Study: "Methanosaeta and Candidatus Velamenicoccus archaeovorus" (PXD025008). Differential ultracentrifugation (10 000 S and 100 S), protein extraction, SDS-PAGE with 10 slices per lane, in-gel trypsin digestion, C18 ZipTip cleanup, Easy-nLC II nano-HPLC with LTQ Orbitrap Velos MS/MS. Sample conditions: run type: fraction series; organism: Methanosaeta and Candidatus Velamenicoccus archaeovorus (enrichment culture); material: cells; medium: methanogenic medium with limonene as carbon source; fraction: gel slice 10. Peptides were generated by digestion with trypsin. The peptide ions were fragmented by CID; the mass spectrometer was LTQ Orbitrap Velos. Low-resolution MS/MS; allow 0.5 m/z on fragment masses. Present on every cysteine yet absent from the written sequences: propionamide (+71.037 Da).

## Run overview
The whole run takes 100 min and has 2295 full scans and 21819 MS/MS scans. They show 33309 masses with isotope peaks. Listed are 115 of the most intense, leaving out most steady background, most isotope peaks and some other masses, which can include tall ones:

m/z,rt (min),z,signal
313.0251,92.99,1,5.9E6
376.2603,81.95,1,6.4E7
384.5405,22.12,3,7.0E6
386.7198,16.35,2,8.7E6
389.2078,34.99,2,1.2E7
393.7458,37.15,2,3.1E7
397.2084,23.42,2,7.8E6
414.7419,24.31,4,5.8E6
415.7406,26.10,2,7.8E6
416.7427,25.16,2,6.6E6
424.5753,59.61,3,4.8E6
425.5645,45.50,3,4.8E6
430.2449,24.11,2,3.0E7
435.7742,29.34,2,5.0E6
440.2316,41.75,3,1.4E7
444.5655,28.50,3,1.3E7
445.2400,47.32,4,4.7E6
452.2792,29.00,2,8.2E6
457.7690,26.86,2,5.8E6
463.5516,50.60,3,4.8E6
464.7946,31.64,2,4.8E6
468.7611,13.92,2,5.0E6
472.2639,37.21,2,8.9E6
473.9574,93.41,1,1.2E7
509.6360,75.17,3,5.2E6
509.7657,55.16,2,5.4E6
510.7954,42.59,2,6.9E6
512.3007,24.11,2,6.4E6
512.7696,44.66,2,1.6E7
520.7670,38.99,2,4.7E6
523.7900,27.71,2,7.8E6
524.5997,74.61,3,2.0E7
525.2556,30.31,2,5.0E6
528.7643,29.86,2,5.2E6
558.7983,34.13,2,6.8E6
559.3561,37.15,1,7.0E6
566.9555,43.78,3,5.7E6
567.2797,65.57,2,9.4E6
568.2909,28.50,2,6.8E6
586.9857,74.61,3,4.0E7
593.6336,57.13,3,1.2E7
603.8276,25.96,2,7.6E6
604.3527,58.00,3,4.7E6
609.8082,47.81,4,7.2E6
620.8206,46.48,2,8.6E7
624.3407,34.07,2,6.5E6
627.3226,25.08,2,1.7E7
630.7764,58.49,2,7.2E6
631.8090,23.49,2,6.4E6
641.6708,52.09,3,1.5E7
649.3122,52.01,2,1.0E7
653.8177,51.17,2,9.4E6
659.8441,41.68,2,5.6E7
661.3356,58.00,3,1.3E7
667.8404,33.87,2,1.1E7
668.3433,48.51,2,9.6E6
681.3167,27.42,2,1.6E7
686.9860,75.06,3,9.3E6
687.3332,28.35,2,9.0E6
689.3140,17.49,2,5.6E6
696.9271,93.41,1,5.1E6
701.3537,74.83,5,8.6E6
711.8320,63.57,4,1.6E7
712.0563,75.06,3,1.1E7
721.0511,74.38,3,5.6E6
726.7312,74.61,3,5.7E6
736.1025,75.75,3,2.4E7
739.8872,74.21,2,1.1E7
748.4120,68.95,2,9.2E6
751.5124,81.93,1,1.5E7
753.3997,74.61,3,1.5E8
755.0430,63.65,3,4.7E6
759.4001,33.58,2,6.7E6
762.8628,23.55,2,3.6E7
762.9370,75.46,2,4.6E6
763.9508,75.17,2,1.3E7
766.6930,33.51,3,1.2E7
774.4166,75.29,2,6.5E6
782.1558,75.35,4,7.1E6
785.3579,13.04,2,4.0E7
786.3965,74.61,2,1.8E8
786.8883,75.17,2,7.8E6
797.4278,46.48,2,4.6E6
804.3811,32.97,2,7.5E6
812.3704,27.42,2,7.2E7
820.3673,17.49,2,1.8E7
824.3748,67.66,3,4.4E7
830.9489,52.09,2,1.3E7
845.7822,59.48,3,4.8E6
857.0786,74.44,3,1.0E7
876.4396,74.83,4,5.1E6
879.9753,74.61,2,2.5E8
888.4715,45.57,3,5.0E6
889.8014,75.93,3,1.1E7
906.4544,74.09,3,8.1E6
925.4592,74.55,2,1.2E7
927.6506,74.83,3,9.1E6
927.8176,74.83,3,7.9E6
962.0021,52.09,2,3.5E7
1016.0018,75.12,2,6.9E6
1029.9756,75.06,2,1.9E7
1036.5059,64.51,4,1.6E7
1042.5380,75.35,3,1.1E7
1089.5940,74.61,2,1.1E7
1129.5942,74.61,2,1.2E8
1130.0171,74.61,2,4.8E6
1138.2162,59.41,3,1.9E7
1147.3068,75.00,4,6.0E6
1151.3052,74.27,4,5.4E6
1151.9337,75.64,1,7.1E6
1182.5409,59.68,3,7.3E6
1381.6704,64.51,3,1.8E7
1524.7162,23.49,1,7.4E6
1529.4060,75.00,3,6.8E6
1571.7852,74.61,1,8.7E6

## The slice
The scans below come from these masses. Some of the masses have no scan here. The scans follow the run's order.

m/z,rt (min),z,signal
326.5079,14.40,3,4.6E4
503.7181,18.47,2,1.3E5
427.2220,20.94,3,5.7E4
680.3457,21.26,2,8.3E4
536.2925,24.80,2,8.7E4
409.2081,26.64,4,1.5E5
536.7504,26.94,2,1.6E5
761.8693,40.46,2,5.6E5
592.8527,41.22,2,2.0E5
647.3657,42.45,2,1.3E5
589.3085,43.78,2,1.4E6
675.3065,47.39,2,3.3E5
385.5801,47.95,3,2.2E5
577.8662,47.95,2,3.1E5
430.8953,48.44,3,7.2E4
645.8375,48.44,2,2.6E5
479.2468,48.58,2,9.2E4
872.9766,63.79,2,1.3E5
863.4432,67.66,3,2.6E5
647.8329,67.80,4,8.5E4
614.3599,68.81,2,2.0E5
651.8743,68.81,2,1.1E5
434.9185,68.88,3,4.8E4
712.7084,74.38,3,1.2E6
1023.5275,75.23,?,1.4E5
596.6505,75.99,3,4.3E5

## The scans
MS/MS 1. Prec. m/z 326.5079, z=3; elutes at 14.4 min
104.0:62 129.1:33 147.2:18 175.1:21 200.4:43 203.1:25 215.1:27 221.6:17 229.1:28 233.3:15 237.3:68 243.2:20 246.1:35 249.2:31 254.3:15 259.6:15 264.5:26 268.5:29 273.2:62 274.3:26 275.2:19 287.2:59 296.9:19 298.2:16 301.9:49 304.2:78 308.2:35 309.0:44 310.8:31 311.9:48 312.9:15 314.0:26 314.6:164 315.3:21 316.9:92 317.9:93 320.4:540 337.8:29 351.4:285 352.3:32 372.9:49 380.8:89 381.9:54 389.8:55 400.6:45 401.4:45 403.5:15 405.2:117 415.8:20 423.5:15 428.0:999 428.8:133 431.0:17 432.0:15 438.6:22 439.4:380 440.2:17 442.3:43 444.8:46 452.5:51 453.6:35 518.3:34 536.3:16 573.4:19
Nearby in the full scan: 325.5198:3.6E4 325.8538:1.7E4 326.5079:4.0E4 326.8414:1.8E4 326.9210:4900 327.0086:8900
Call: AKLEMTER
Probability: 0.99
Annotated peaks:
175.1,y1
304.2,y2
405.2,y3
442.3,b4
380.8,y6-H2O++
320.4,prec-H2O+++
104.0,immonium M

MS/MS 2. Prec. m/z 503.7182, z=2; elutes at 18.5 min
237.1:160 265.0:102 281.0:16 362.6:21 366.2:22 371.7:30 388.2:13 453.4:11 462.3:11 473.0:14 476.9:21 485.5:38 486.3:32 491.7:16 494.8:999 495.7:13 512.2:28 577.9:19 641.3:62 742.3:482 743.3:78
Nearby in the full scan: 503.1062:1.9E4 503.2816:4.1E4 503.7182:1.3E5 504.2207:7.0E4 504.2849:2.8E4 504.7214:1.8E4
Call: TYTECYR
Probability: 0.99
Annotated peaks:
512.2,y3
641.3,y4
742.3,y5
371.7,y5++
265.0,b2
366.2,b3
237.1,a2
494.8,prec-H2O++
743.3,y5 isotope

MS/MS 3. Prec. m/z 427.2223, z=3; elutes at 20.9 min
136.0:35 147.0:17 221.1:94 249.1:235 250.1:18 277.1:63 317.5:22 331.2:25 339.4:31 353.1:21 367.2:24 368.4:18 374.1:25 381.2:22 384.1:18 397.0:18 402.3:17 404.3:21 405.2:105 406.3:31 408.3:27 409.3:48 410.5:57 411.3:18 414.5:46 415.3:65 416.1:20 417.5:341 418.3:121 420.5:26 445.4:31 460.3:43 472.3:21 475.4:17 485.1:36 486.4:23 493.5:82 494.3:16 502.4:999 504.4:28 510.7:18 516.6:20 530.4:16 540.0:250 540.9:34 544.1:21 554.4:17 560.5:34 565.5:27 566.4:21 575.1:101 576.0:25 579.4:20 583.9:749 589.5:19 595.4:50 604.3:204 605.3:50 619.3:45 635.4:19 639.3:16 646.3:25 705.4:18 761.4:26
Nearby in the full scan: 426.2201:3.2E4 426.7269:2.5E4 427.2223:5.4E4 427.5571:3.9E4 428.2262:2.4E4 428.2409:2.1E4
Call: LYNKDADEALK
Probability: 0.99
Annotated peaks:
331.2,y3
460.3,y4
646.3,y6
761.4,y7
381.2,y7++
445.4,y8++
502.4,y9++
583.9,y10++
277.1,b2
493.5,y9-H2O++
249.1,a2
575.1,y5 or y10-H2O++
136.0,immonium Y

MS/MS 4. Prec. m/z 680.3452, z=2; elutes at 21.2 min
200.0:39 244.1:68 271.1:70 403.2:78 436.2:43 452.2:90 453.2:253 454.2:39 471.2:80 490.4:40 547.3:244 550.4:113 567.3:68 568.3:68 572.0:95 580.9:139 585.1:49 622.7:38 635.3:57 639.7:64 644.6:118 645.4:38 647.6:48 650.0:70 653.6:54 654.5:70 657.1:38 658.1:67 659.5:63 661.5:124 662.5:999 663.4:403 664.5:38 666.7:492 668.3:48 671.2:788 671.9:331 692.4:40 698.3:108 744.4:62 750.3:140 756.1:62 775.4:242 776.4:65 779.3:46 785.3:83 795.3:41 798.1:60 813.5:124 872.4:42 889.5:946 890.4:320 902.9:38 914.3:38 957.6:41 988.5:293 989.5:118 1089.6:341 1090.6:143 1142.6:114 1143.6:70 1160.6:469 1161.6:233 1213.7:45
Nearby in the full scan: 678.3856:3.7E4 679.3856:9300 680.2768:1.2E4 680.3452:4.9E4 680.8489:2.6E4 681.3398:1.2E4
Call: AQATVNLDGSGQAK
Probability: 0.99
Annotated peaks:
403.2,y4
490.4,y5
547.3,y6
662.5,y7
775.4,y8
889.5,y9
988.5,y10
1089.6,y11
1160.6,y12
580.9,y12++
271.1,b3
471.2,b5
698.3,b7
813.5,b8
957.6,b10
1142.6,b12
1213.7,b13
872.4,y9-NH3
572.0,y12-H2O++
453.2,b5-H2O
567.3,b6-H2O
795.3,b8-H2O
671.2,prec-H2O++
663.4,y7 isotope
776.4,y8 isotope
890.4,y9 isotope
989.5,y10 isotope
1090.6,y11 isotope
1161.6,y12 isotope

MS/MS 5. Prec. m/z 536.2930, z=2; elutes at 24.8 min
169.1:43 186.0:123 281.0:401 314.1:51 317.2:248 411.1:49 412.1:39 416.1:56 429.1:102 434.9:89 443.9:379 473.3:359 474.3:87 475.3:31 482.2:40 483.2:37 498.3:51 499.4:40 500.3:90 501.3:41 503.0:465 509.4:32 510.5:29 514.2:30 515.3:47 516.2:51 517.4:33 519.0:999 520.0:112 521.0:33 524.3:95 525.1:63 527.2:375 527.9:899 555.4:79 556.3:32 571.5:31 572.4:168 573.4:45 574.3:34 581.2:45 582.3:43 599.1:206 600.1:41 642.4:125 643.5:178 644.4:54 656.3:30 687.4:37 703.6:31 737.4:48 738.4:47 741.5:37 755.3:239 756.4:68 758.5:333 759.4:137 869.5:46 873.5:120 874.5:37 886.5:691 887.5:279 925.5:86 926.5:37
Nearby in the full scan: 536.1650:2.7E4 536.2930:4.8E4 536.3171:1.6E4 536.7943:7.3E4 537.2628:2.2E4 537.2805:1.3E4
Call: GQQDAVGVGLK
Probability: 0.99
Annotated peaks:
317.2,y3
416.1,y4
473.3,y5
572.4,y6
643.5,y7
758.5,y8
886.5,y9
443.9,y9++
186.0,b2
314.1,b3
429.1,b4
500.3,b5
599.1,b6
656.3,b7
755.3,b8
925.5,b10
555.4,y6-NH3
741.5,y8-NH3
869.5,y9-NH3
434.9,y9-H2O++
169.1,b2-NH3
411.1,b4-H2O
482.2,b5-H2O
581.2,b6-H2O
737.4,b8-H2O
527.2,prec-H2O++
474.3,y5 isotope
556.3,y6-NH3 isotope
573.4,y6 isotope
600.1,b6 isotope
644.4,y7 isotope
756.4,b8 isotope
759.4,y8 isotope
887.5,y9 isotope
926.5,b10 isotope

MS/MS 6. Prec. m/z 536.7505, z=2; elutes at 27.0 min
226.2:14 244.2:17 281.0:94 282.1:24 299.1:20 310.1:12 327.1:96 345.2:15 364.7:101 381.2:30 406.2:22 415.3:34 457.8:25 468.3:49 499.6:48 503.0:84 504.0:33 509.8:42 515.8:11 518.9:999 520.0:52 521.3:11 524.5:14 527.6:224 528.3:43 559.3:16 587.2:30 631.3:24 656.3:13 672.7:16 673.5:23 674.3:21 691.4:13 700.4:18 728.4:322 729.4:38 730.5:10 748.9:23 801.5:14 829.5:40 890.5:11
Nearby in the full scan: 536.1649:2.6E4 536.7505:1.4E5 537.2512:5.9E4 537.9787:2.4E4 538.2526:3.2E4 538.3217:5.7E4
Call: ENTPYSSFK
Probability: 0.99
Annotated peaks:
381.2,y3
468.3,y4
631.3,y5
728.4,y6
364.7,y6++
829.5,y7
415.3,y7++
406.2,y7-H2O++
327.1,b3-H2O
587.2,b5-H2O
527.6,prec-H2O++
729.4,y6 isotope

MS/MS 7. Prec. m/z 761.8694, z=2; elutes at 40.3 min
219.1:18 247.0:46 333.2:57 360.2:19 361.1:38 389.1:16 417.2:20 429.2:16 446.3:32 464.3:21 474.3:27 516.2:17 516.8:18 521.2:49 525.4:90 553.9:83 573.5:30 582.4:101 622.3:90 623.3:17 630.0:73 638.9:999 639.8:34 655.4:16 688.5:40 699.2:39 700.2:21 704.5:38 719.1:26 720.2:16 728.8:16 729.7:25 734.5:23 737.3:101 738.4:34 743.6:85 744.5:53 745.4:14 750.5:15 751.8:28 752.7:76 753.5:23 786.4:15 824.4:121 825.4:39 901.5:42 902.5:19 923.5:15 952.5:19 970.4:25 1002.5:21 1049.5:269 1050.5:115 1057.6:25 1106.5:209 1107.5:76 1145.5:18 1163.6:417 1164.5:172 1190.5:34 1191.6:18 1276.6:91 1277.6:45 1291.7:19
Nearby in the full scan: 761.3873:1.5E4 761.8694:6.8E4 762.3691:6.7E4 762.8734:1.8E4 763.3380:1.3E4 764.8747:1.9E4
Call: FVIGGPQSDTGMTGR
Probability: 0.99
Annotated peaks:
333.2,y3
464.3,y4
521.2,y5
622.3,y6
737.3,y7
824.4,y8
1049.5,y10
525.4,y10++
1106.5,y11
553.9,y11++
1163.6,y12
582.4,y12++
1276.6,y13
638.9,y13++
688.5,y14++
417.2,b4
474.3,b5
786.4,b8
901.5,b9
1002.5,b10
1190.5,b12
1145.5,y12-H2O
623.3,y6 isotope
738.4,y7 isotope
825.4,y8 isotope
902.5,b9 isotope
1050.5,y10 isotope
1107.5,y11 isotope
1164.5,y12 isotope
1191.6,b12 isotope
1277.6,y13 isotope

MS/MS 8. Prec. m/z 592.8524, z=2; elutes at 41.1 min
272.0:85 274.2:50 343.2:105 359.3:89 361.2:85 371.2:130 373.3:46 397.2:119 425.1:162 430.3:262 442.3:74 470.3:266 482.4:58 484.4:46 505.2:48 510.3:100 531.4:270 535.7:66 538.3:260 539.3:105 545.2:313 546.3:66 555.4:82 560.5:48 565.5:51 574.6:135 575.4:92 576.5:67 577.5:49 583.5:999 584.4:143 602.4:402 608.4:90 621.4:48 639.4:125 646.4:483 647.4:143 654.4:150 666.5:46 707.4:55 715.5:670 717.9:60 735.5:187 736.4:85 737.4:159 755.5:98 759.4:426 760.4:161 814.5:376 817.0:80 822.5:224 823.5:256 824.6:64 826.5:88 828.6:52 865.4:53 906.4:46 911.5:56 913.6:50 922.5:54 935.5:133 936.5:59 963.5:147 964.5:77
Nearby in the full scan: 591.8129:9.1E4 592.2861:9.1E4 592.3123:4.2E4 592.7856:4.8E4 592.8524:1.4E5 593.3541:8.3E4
Call: VGDVVLATGVVR
Probability: 0.99
Annotated peaks:
274.2,y2
373.3,y3
430.3,y4
531.4,y5
602.4,y6
715.5,y7
814.5,y8
913.6,y9
272.0,b3
371.2,b4
470.3,b5
654.4,b7
755.5,b8
911.5,b10
737.4,b8-H2O
343.2,a4
442.3,a5
555.4,a6

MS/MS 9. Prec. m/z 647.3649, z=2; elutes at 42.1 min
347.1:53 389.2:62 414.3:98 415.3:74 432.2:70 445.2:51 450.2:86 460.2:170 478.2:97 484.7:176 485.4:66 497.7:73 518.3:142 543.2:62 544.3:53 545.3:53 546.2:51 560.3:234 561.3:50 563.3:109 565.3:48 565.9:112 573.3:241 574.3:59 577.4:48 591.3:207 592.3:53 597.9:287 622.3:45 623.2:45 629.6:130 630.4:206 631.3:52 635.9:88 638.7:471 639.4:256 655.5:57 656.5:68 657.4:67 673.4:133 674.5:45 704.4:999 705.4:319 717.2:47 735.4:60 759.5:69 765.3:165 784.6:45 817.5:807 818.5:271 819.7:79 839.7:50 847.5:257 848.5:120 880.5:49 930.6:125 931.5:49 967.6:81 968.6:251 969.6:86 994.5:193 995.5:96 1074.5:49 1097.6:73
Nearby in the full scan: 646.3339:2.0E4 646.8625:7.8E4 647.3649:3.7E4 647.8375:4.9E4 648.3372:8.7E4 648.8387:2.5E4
Call: unassigned

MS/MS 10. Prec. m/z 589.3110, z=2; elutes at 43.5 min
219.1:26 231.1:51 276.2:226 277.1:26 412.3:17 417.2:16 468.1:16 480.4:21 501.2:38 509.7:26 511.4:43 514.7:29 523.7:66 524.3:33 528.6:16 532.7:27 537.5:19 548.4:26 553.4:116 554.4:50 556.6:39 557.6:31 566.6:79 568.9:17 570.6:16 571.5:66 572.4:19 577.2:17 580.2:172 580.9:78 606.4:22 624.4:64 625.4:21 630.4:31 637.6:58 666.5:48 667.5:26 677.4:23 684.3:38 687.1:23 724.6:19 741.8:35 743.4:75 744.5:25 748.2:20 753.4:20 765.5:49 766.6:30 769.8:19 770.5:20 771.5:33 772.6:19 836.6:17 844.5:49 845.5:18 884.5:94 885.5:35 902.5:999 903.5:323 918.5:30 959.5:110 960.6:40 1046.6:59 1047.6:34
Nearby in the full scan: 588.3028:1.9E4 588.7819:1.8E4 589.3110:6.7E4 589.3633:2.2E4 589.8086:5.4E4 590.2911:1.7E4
Call: no reliable match

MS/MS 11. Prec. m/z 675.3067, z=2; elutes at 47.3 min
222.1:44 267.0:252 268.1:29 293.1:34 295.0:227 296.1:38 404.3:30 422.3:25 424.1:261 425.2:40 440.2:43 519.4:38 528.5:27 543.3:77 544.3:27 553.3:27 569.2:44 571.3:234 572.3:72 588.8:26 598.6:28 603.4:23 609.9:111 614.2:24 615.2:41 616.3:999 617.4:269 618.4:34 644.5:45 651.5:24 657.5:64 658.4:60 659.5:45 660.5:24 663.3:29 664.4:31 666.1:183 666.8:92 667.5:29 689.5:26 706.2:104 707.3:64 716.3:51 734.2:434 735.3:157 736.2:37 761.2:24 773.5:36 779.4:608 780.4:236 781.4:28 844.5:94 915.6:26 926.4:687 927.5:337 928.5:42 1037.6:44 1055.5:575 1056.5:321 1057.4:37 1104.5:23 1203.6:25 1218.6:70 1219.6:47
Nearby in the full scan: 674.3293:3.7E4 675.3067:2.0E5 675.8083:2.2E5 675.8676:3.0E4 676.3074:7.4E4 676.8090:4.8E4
Call: MYEFYPDGTVK
Probability: 0.99
Annotated peaks:
404.3,y4
616.3,y6
779.4,y7
926.4,y8
1055.5,y9
1218.6,y10
609.9,y10++
295.0,b2
424.1,b3
571.3,b4
734.2,b5
1104.5,b9
1203.6,b10
553.3,b4-H2O
716.3,b5-H2O
267.0,a2
543.3,a4
706.2,a5
666.1,prec-H2O++
425.2,b3 isotope
572.3,b4 isotope
617.4,y6 isotope
735.3,b5 isotope
780.4,y7 isotope
927.5,y8 isotope
1056.5,y9 isotope
1219.6,y10 isotope

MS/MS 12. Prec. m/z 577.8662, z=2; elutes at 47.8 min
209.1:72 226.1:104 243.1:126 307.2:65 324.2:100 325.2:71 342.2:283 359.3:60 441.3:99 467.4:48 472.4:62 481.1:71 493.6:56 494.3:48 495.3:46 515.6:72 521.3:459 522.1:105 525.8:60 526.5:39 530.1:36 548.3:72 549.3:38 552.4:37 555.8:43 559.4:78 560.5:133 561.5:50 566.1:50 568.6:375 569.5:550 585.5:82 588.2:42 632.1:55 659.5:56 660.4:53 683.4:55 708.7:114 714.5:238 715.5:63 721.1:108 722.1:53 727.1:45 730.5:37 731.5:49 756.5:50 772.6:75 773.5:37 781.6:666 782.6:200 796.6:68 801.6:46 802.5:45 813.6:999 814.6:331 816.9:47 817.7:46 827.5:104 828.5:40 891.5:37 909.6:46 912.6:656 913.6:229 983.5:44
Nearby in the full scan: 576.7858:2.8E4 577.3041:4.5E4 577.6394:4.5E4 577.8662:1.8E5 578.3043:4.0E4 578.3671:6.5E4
Call: NKVVELLLAR
Probability: 0.99
Annotated peaks:
359.3,y3
472.4,y4
585.5,y5
714.5,y6
813.6,y7
912.6,y8
521.3,y9++
243.1,b2
342.2,b3
441.3,b4
683.4,b6
909.6,b8
226.1,b2-NH3
324.2,b3-H2O
552.4,b5-H2O
891.5,b8-H2O
568.6,prec-H2O++
715.5,y6 isotope
814.6,y7 isotope
913.6,y8 isotope

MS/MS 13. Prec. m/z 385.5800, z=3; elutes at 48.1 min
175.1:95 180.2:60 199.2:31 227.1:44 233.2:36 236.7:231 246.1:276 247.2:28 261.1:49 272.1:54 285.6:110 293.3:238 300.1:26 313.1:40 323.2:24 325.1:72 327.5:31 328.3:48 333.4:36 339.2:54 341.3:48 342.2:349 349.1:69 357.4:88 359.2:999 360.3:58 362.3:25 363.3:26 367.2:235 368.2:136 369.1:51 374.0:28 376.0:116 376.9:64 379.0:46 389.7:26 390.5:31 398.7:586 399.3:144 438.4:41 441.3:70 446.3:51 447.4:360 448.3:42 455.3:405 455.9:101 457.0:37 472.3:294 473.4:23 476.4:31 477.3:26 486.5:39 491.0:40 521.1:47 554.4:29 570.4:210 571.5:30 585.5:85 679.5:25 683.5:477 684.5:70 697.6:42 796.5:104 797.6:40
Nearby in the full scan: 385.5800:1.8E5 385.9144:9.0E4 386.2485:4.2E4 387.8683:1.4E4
Same neutral mass as scan 12, at another charge and at about the same time. The peaks in common include scan 12's b4, b6, y3, y4 and y5.
Call: NKVVELLLAR
Probability: 0.99
Annotated peaks:
175.1,y1
246.1,y2
359.2,y3
472.3,y4
236.7,y4++
585.5,y5
293.3,y5++
441.3,b4
570.4,b5
285.6,b5++
683.5,b6
796.5,b7
398.7,b7++
455.3,b8++
341.3,y3-H2O
342.2,b3 or b6++
360.3,y3 isotope
473.4,y4 isotope
571.5,b5 isotope
684.5,b6 isotope
797.6,b7 isotope

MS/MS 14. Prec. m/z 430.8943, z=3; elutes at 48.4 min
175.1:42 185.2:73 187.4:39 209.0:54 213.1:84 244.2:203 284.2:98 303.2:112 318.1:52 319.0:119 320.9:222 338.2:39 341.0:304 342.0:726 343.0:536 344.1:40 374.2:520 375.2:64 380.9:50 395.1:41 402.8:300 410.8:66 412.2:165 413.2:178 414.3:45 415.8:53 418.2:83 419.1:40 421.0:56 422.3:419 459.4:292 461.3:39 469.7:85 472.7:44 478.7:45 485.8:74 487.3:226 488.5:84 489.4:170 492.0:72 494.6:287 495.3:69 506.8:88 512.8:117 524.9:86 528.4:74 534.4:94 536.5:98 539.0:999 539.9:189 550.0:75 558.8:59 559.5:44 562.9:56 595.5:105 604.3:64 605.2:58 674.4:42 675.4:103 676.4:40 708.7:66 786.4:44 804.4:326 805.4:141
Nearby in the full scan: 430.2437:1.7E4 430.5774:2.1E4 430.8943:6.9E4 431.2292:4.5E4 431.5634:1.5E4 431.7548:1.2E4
Call: IEFVDAEIAQR
Probability: 0.99
Annotated peaks:
175.1,y1
303.2,y2
374.2,y3
487.3,y4
244.2,y4++
524.9,y9++
489.4,b4
604.3,b5
675.4,b6
338.2,b6++
804.4,b7
402.8,b7++
459.4,b8++
558.8,b10++
786.4,b7-H2O
375.2,y3 isotope
488.5,y4 isotope
676.4,b6 isotope
805.4,b7 isotope

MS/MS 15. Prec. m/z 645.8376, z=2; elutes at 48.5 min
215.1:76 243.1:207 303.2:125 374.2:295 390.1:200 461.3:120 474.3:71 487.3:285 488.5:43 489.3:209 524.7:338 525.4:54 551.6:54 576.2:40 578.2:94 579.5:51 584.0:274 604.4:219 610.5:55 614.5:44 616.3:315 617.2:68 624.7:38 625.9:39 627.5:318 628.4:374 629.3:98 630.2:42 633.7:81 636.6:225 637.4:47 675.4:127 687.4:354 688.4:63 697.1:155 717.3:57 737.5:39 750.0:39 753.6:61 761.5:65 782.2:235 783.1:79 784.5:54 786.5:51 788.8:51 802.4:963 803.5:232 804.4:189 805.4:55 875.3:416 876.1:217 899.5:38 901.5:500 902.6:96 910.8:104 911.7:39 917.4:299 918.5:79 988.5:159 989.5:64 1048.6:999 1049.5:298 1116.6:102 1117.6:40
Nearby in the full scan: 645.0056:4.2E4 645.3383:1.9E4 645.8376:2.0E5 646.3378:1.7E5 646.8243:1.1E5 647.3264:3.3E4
Same neutral mass as scan 14, at another charge and at about the same time. Recurring here: scan 14's b4, b5, b6, b7, y2, y3, y4 and y9++.
Call: IEFVDAEIAQR
Probability: 0.99
Annotated peaks:
303.2,y2
374.2,y3
487.3,y4
616.3,y5
687.4,y6
802.4,y7
901.5,y8
1048.6,y9
524.7,y9++
243.1,b2
390.1,b3
489.3,b4
604.4,b5
675.4,b6
804.4,b7
917.4,b8
988.5,b9
1116.6,b10
784.5,y7-H2O
786.5,b7-H2O
899.5,b8-H2O
215.1,a2
461.3,a4
488.5,y4 isotope
617.2,y5 isotope
688.4,y6 isotope
803.5,y7 isotope
805.4,b7 isotope
902.6,y8 isotope
918.5,b8 isotope
989.5,b9 isotope
1049.5,y9 isotope
1117.6,b10 isotope

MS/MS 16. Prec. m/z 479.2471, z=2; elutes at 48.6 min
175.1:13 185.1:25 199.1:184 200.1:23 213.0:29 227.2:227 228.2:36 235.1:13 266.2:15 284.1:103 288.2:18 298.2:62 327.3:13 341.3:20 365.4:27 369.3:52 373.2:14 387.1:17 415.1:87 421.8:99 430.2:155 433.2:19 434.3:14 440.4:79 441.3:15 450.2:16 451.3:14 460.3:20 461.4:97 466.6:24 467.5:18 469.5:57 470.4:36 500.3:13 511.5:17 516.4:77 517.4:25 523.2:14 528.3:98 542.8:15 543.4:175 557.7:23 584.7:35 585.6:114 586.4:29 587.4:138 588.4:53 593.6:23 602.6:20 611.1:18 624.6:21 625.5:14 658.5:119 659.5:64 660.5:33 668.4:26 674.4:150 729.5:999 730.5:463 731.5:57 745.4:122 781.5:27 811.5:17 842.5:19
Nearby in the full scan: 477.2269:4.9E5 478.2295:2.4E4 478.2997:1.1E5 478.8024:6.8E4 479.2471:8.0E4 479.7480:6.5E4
Call: DPAMIPWK
Probability: 0.99
Annotated peaks:
430.2,y3
543.4,y4
674.4,y5
745.4,y6
421.8,y7++
213.0,b2
284.1,b3
415.1,b4
528.3,b5
185.1,a2

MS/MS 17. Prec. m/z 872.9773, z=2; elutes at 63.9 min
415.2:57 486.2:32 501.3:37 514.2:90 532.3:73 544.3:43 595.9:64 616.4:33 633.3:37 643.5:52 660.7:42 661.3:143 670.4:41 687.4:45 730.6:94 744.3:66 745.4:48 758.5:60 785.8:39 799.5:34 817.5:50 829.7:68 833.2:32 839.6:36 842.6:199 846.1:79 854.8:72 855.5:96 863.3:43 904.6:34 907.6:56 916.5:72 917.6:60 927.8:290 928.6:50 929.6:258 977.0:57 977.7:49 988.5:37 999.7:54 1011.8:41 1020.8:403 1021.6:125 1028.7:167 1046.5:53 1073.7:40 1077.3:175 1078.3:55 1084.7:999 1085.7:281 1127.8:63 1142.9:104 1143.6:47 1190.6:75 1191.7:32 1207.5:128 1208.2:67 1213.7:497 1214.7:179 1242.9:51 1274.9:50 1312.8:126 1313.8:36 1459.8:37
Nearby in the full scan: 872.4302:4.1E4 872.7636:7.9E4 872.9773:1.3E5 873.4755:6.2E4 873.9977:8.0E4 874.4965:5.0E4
Call: EGVFVEPASAASVAGILK
Probability: 0.99
Annotated peaks:
501.3,y5
687.4,y7
758.5,y8
1084.7,y12
1213.7,y13
1312.8,y14
1459.8,y15
730.6,y15++
532.3,b5
661.3,b6
670.4,y7-NH3
514.2,b5-H2O
643.5,b6-H2O
633.3,a6
1085.7,y12 isotope
1214.7,y13 isotope
1313.8,y14 isotope

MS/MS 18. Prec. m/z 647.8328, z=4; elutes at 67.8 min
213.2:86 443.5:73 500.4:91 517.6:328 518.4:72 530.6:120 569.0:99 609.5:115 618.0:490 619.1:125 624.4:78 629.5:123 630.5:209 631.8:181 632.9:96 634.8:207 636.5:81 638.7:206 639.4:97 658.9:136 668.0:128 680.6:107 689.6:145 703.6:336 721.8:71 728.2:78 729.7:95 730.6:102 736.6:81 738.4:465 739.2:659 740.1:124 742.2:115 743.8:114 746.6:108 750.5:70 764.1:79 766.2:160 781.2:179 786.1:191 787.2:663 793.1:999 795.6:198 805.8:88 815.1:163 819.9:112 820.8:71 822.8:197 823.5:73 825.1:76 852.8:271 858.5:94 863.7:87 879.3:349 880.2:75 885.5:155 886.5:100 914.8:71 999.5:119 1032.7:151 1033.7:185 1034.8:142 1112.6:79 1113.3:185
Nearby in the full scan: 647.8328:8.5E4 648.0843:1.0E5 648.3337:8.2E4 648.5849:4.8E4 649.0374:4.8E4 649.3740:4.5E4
Call: VLASGNLEHNVTVAALNFSSQAMSK
Probability: 0.90
Annotated peaks:
738.4,y7
885.5,y8
443.5,y8++
999.5,y9
500.4,y9++
728.2,y14++
793.1,y23+++
213.2,b2
668.0,b13++
703.6,b14++
739.2,b15++
795.6,b16++
852.8,b17++
609.5,b12-H2O++
658.9,b13-H2O++
886.5,y8 isotope

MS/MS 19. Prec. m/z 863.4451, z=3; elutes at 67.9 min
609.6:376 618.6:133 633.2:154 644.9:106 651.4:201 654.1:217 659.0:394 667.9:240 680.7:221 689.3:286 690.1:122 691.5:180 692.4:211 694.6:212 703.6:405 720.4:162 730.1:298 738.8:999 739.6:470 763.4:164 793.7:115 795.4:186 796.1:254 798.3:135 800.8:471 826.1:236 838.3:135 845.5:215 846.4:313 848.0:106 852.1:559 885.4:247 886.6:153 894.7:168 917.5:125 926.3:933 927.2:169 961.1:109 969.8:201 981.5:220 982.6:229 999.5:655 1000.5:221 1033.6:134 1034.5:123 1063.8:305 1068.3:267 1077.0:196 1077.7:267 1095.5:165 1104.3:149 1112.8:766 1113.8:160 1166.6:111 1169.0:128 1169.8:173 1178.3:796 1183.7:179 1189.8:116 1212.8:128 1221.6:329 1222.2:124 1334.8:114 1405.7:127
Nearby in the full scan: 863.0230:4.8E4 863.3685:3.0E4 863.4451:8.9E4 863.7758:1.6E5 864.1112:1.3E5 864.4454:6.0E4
The same neutral mass as scan 18, in a different charge state and at about the same time. The peaks in common include that scan's b13++, b14++, y8 and y9.
Call: VLASGNLEHNVTVAALNFSSQAMSK
Probability: 0.90
Annotated peaks:
651.4,y6
885.4,y8
999.5,y9
1183.7,y11
618.6,b12++
1334.8,b13
667.9,b13++
1405.7,b14
703.6,b14++
926.3,b18++
969.8,b19++
1178.3,b23++
1221.6,b24++
981.5,y9-H2O
982.6,y9-NH3
1166.6,y11-NH3
609.6,b12-H2O++
659.0,b13-H2O++
1068.3,b21-H2O++
738.8,y7 or b15++
1112.8,y10 or b22++
886.6,y8 isotope
1000.5,y9 isotope

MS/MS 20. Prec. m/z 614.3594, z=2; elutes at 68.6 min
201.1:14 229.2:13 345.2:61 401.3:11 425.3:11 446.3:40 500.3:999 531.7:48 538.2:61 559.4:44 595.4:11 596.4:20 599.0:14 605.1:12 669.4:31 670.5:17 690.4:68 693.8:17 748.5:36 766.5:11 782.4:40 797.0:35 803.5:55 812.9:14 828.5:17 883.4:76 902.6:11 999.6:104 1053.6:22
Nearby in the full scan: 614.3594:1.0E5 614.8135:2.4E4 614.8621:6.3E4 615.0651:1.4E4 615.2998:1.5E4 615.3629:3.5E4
Call: DIPVIMITGIR
Probability: 0.99
Annotated peaks:
345.2,y3
446.3,y4
559.4,y5
690.4,y6
803.5,y7
999.6,y9
500.3,y9++
229.2,b2
538.2,b5
669.4,b6
782.4,b7
883.4,b8
1053.6,b10
201.1,a2
670.5,b6 isotope

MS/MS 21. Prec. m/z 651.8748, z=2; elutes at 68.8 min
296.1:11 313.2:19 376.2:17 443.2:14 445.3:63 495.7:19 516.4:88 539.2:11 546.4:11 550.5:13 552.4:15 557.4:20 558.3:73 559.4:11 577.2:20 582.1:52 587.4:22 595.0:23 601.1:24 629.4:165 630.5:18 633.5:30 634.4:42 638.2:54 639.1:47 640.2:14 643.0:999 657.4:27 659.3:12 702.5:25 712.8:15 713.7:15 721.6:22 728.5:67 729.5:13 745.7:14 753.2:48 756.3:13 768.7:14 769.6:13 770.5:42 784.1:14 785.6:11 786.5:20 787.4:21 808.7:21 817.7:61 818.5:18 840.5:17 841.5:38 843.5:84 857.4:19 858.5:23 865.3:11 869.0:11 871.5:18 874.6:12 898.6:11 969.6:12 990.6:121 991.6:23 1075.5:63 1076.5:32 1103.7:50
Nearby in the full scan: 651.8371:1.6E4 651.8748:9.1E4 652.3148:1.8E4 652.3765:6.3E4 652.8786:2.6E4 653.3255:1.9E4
Call: QAIFDVLAGAVAK
Probability: 0.99
Annotated peaks:
445.3,y5
516.4,y6
629.4,y7
728.5,y8
843.5,y9
990.6,y10
1103.7,y11
787.4,b7
858.5,b8
557.4,b5-H2O
558.3,b5-NH3
657.4,b6-NH3
770.5,b7-NH3
841.5,b8-NH3
643.0,prec-H2O++
559.4,b5-NH3 isotope
630.5,y7 isotope
729.5,y8 isotope
991.6,y10 isotope

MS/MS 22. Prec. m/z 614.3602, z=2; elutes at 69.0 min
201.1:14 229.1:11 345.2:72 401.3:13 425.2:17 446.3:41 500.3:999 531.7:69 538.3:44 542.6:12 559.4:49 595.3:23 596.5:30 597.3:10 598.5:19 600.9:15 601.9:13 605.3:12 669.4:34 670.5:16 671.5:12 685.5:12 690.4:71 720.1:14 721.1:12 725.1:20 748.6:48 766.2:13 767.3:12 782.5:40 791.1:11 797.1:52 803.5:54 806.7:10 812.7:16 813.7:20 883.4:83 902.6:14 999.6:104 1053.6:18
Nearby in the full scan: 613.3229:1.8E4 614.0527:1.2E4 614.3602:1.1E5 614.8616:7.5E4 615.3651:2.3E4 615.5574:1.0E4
The same precursor as scan 20 and at about the same time. The peaks in common include that scan's b10, y3, y4, y5, y6, y7, y9 and y9++.
Call: DIPVIMITGIR
Probability: 0.99
Annotated peaks:
345.2,y3
446.3,y4
559.4,y5
690.4,y6
803.5,y7
999.6,y9
500.3,y9++
538.3,b5
669.4,b6
782.5,b7
883.4,b8
1053.6,b10
670.5,b6 isotope

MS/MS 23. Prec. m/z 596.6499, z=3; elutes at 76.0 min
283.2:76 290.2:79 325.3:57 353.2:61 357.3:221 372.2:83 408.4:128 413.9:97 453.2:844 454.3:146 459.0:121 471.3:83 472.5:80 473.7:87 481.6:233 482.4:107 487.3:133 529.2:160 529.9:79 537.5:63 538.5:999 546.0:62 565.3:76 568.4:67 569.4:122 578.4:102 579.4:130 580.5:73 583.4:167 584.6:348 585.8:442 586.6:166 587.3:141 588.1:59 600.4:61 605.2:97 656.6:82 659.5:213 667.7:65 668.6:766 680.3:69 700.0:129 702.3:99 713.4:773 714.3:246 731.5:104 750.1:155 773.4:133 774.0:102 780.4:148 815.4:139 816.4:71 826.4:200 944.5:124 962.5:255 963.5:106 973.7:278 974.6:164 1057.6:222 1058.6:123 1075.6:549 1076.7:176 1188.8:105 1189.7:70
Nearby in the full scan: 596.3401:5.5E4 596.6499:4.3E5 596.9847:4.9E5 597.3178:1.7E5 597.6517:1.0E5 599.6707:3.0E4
Call: ELFSQPLFLIFYDR
Probability: 0.99
Annotated peaks:
290.2,y2
453.2,y3
600.4,y4
713.4,y5
357.3,y5++
826.4,y6
413.9,y6++
487.3,y7++
656.6,y10++
700.0,y11++
773.4,y12++
605.2,b5
702.3,b6
815.4,b7
408.4,b7++
962.5,b8
481.6,b8++
1075.6,b9
538.5,b9++
1188.8,b10
668.6,b11++
750.1,b12++
372.2,b3-H2O
944.5,b8-H2O
1057.6,b9-H2O
529.2,b9-H2O++
585.8,b10-H2O++
659.5,b11-H2O++
454.3,y3 isotope
714.3,y5 isotope
816.4,b7 isotope
963.5,b8 isotope
1058.6,b9-H2O isotope
1076.7,b9 isotope
1189.7,b10 isotope

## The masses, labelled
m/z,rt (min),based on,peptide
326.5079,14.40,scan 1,AKLEMTER
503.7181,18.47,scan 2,TYTECYR
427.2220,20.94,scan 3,LYNKDADEALK
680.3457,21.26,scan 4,AQATVNLDGSGQAK
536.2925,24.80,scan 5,GQQDAVGVGLK
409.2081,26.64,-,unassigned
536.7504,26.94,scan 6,ENTPYSSFK
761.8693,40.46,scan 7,FVIGGPQSDTGMTGR
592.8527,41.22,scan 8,VGDVVLATGVVR
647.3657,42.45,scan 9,unassigned
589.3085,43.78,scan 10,unassigned
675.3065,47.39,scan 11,MYEFYPDGTVK
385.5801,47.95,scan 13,NKVVELLLAR
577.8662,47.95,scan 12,NKVVELLLAR
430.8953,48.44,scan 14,IEFVDAEIAQR
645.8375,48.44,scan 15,IEFVDAEIAQR
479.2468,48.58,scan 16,DPAMIPWK
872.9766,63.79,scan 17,EGVFVEPASAASVAGILK
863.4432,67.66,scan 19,VLASGNLEHNVTVAALNFSSQAMSK
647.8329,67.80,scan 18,VLASGNLEHNVTVAALNFSSQAMSK
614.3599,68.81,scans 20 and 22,DIPVIMITGIR
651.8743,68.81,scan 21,QAIFDVLAGAVAK
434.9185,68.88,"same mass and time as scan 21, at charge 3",QAIFDVLAGAVAK
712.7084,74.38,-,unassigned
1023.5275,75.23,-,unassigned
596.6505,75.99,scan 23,ELFSQPLFLIFYDR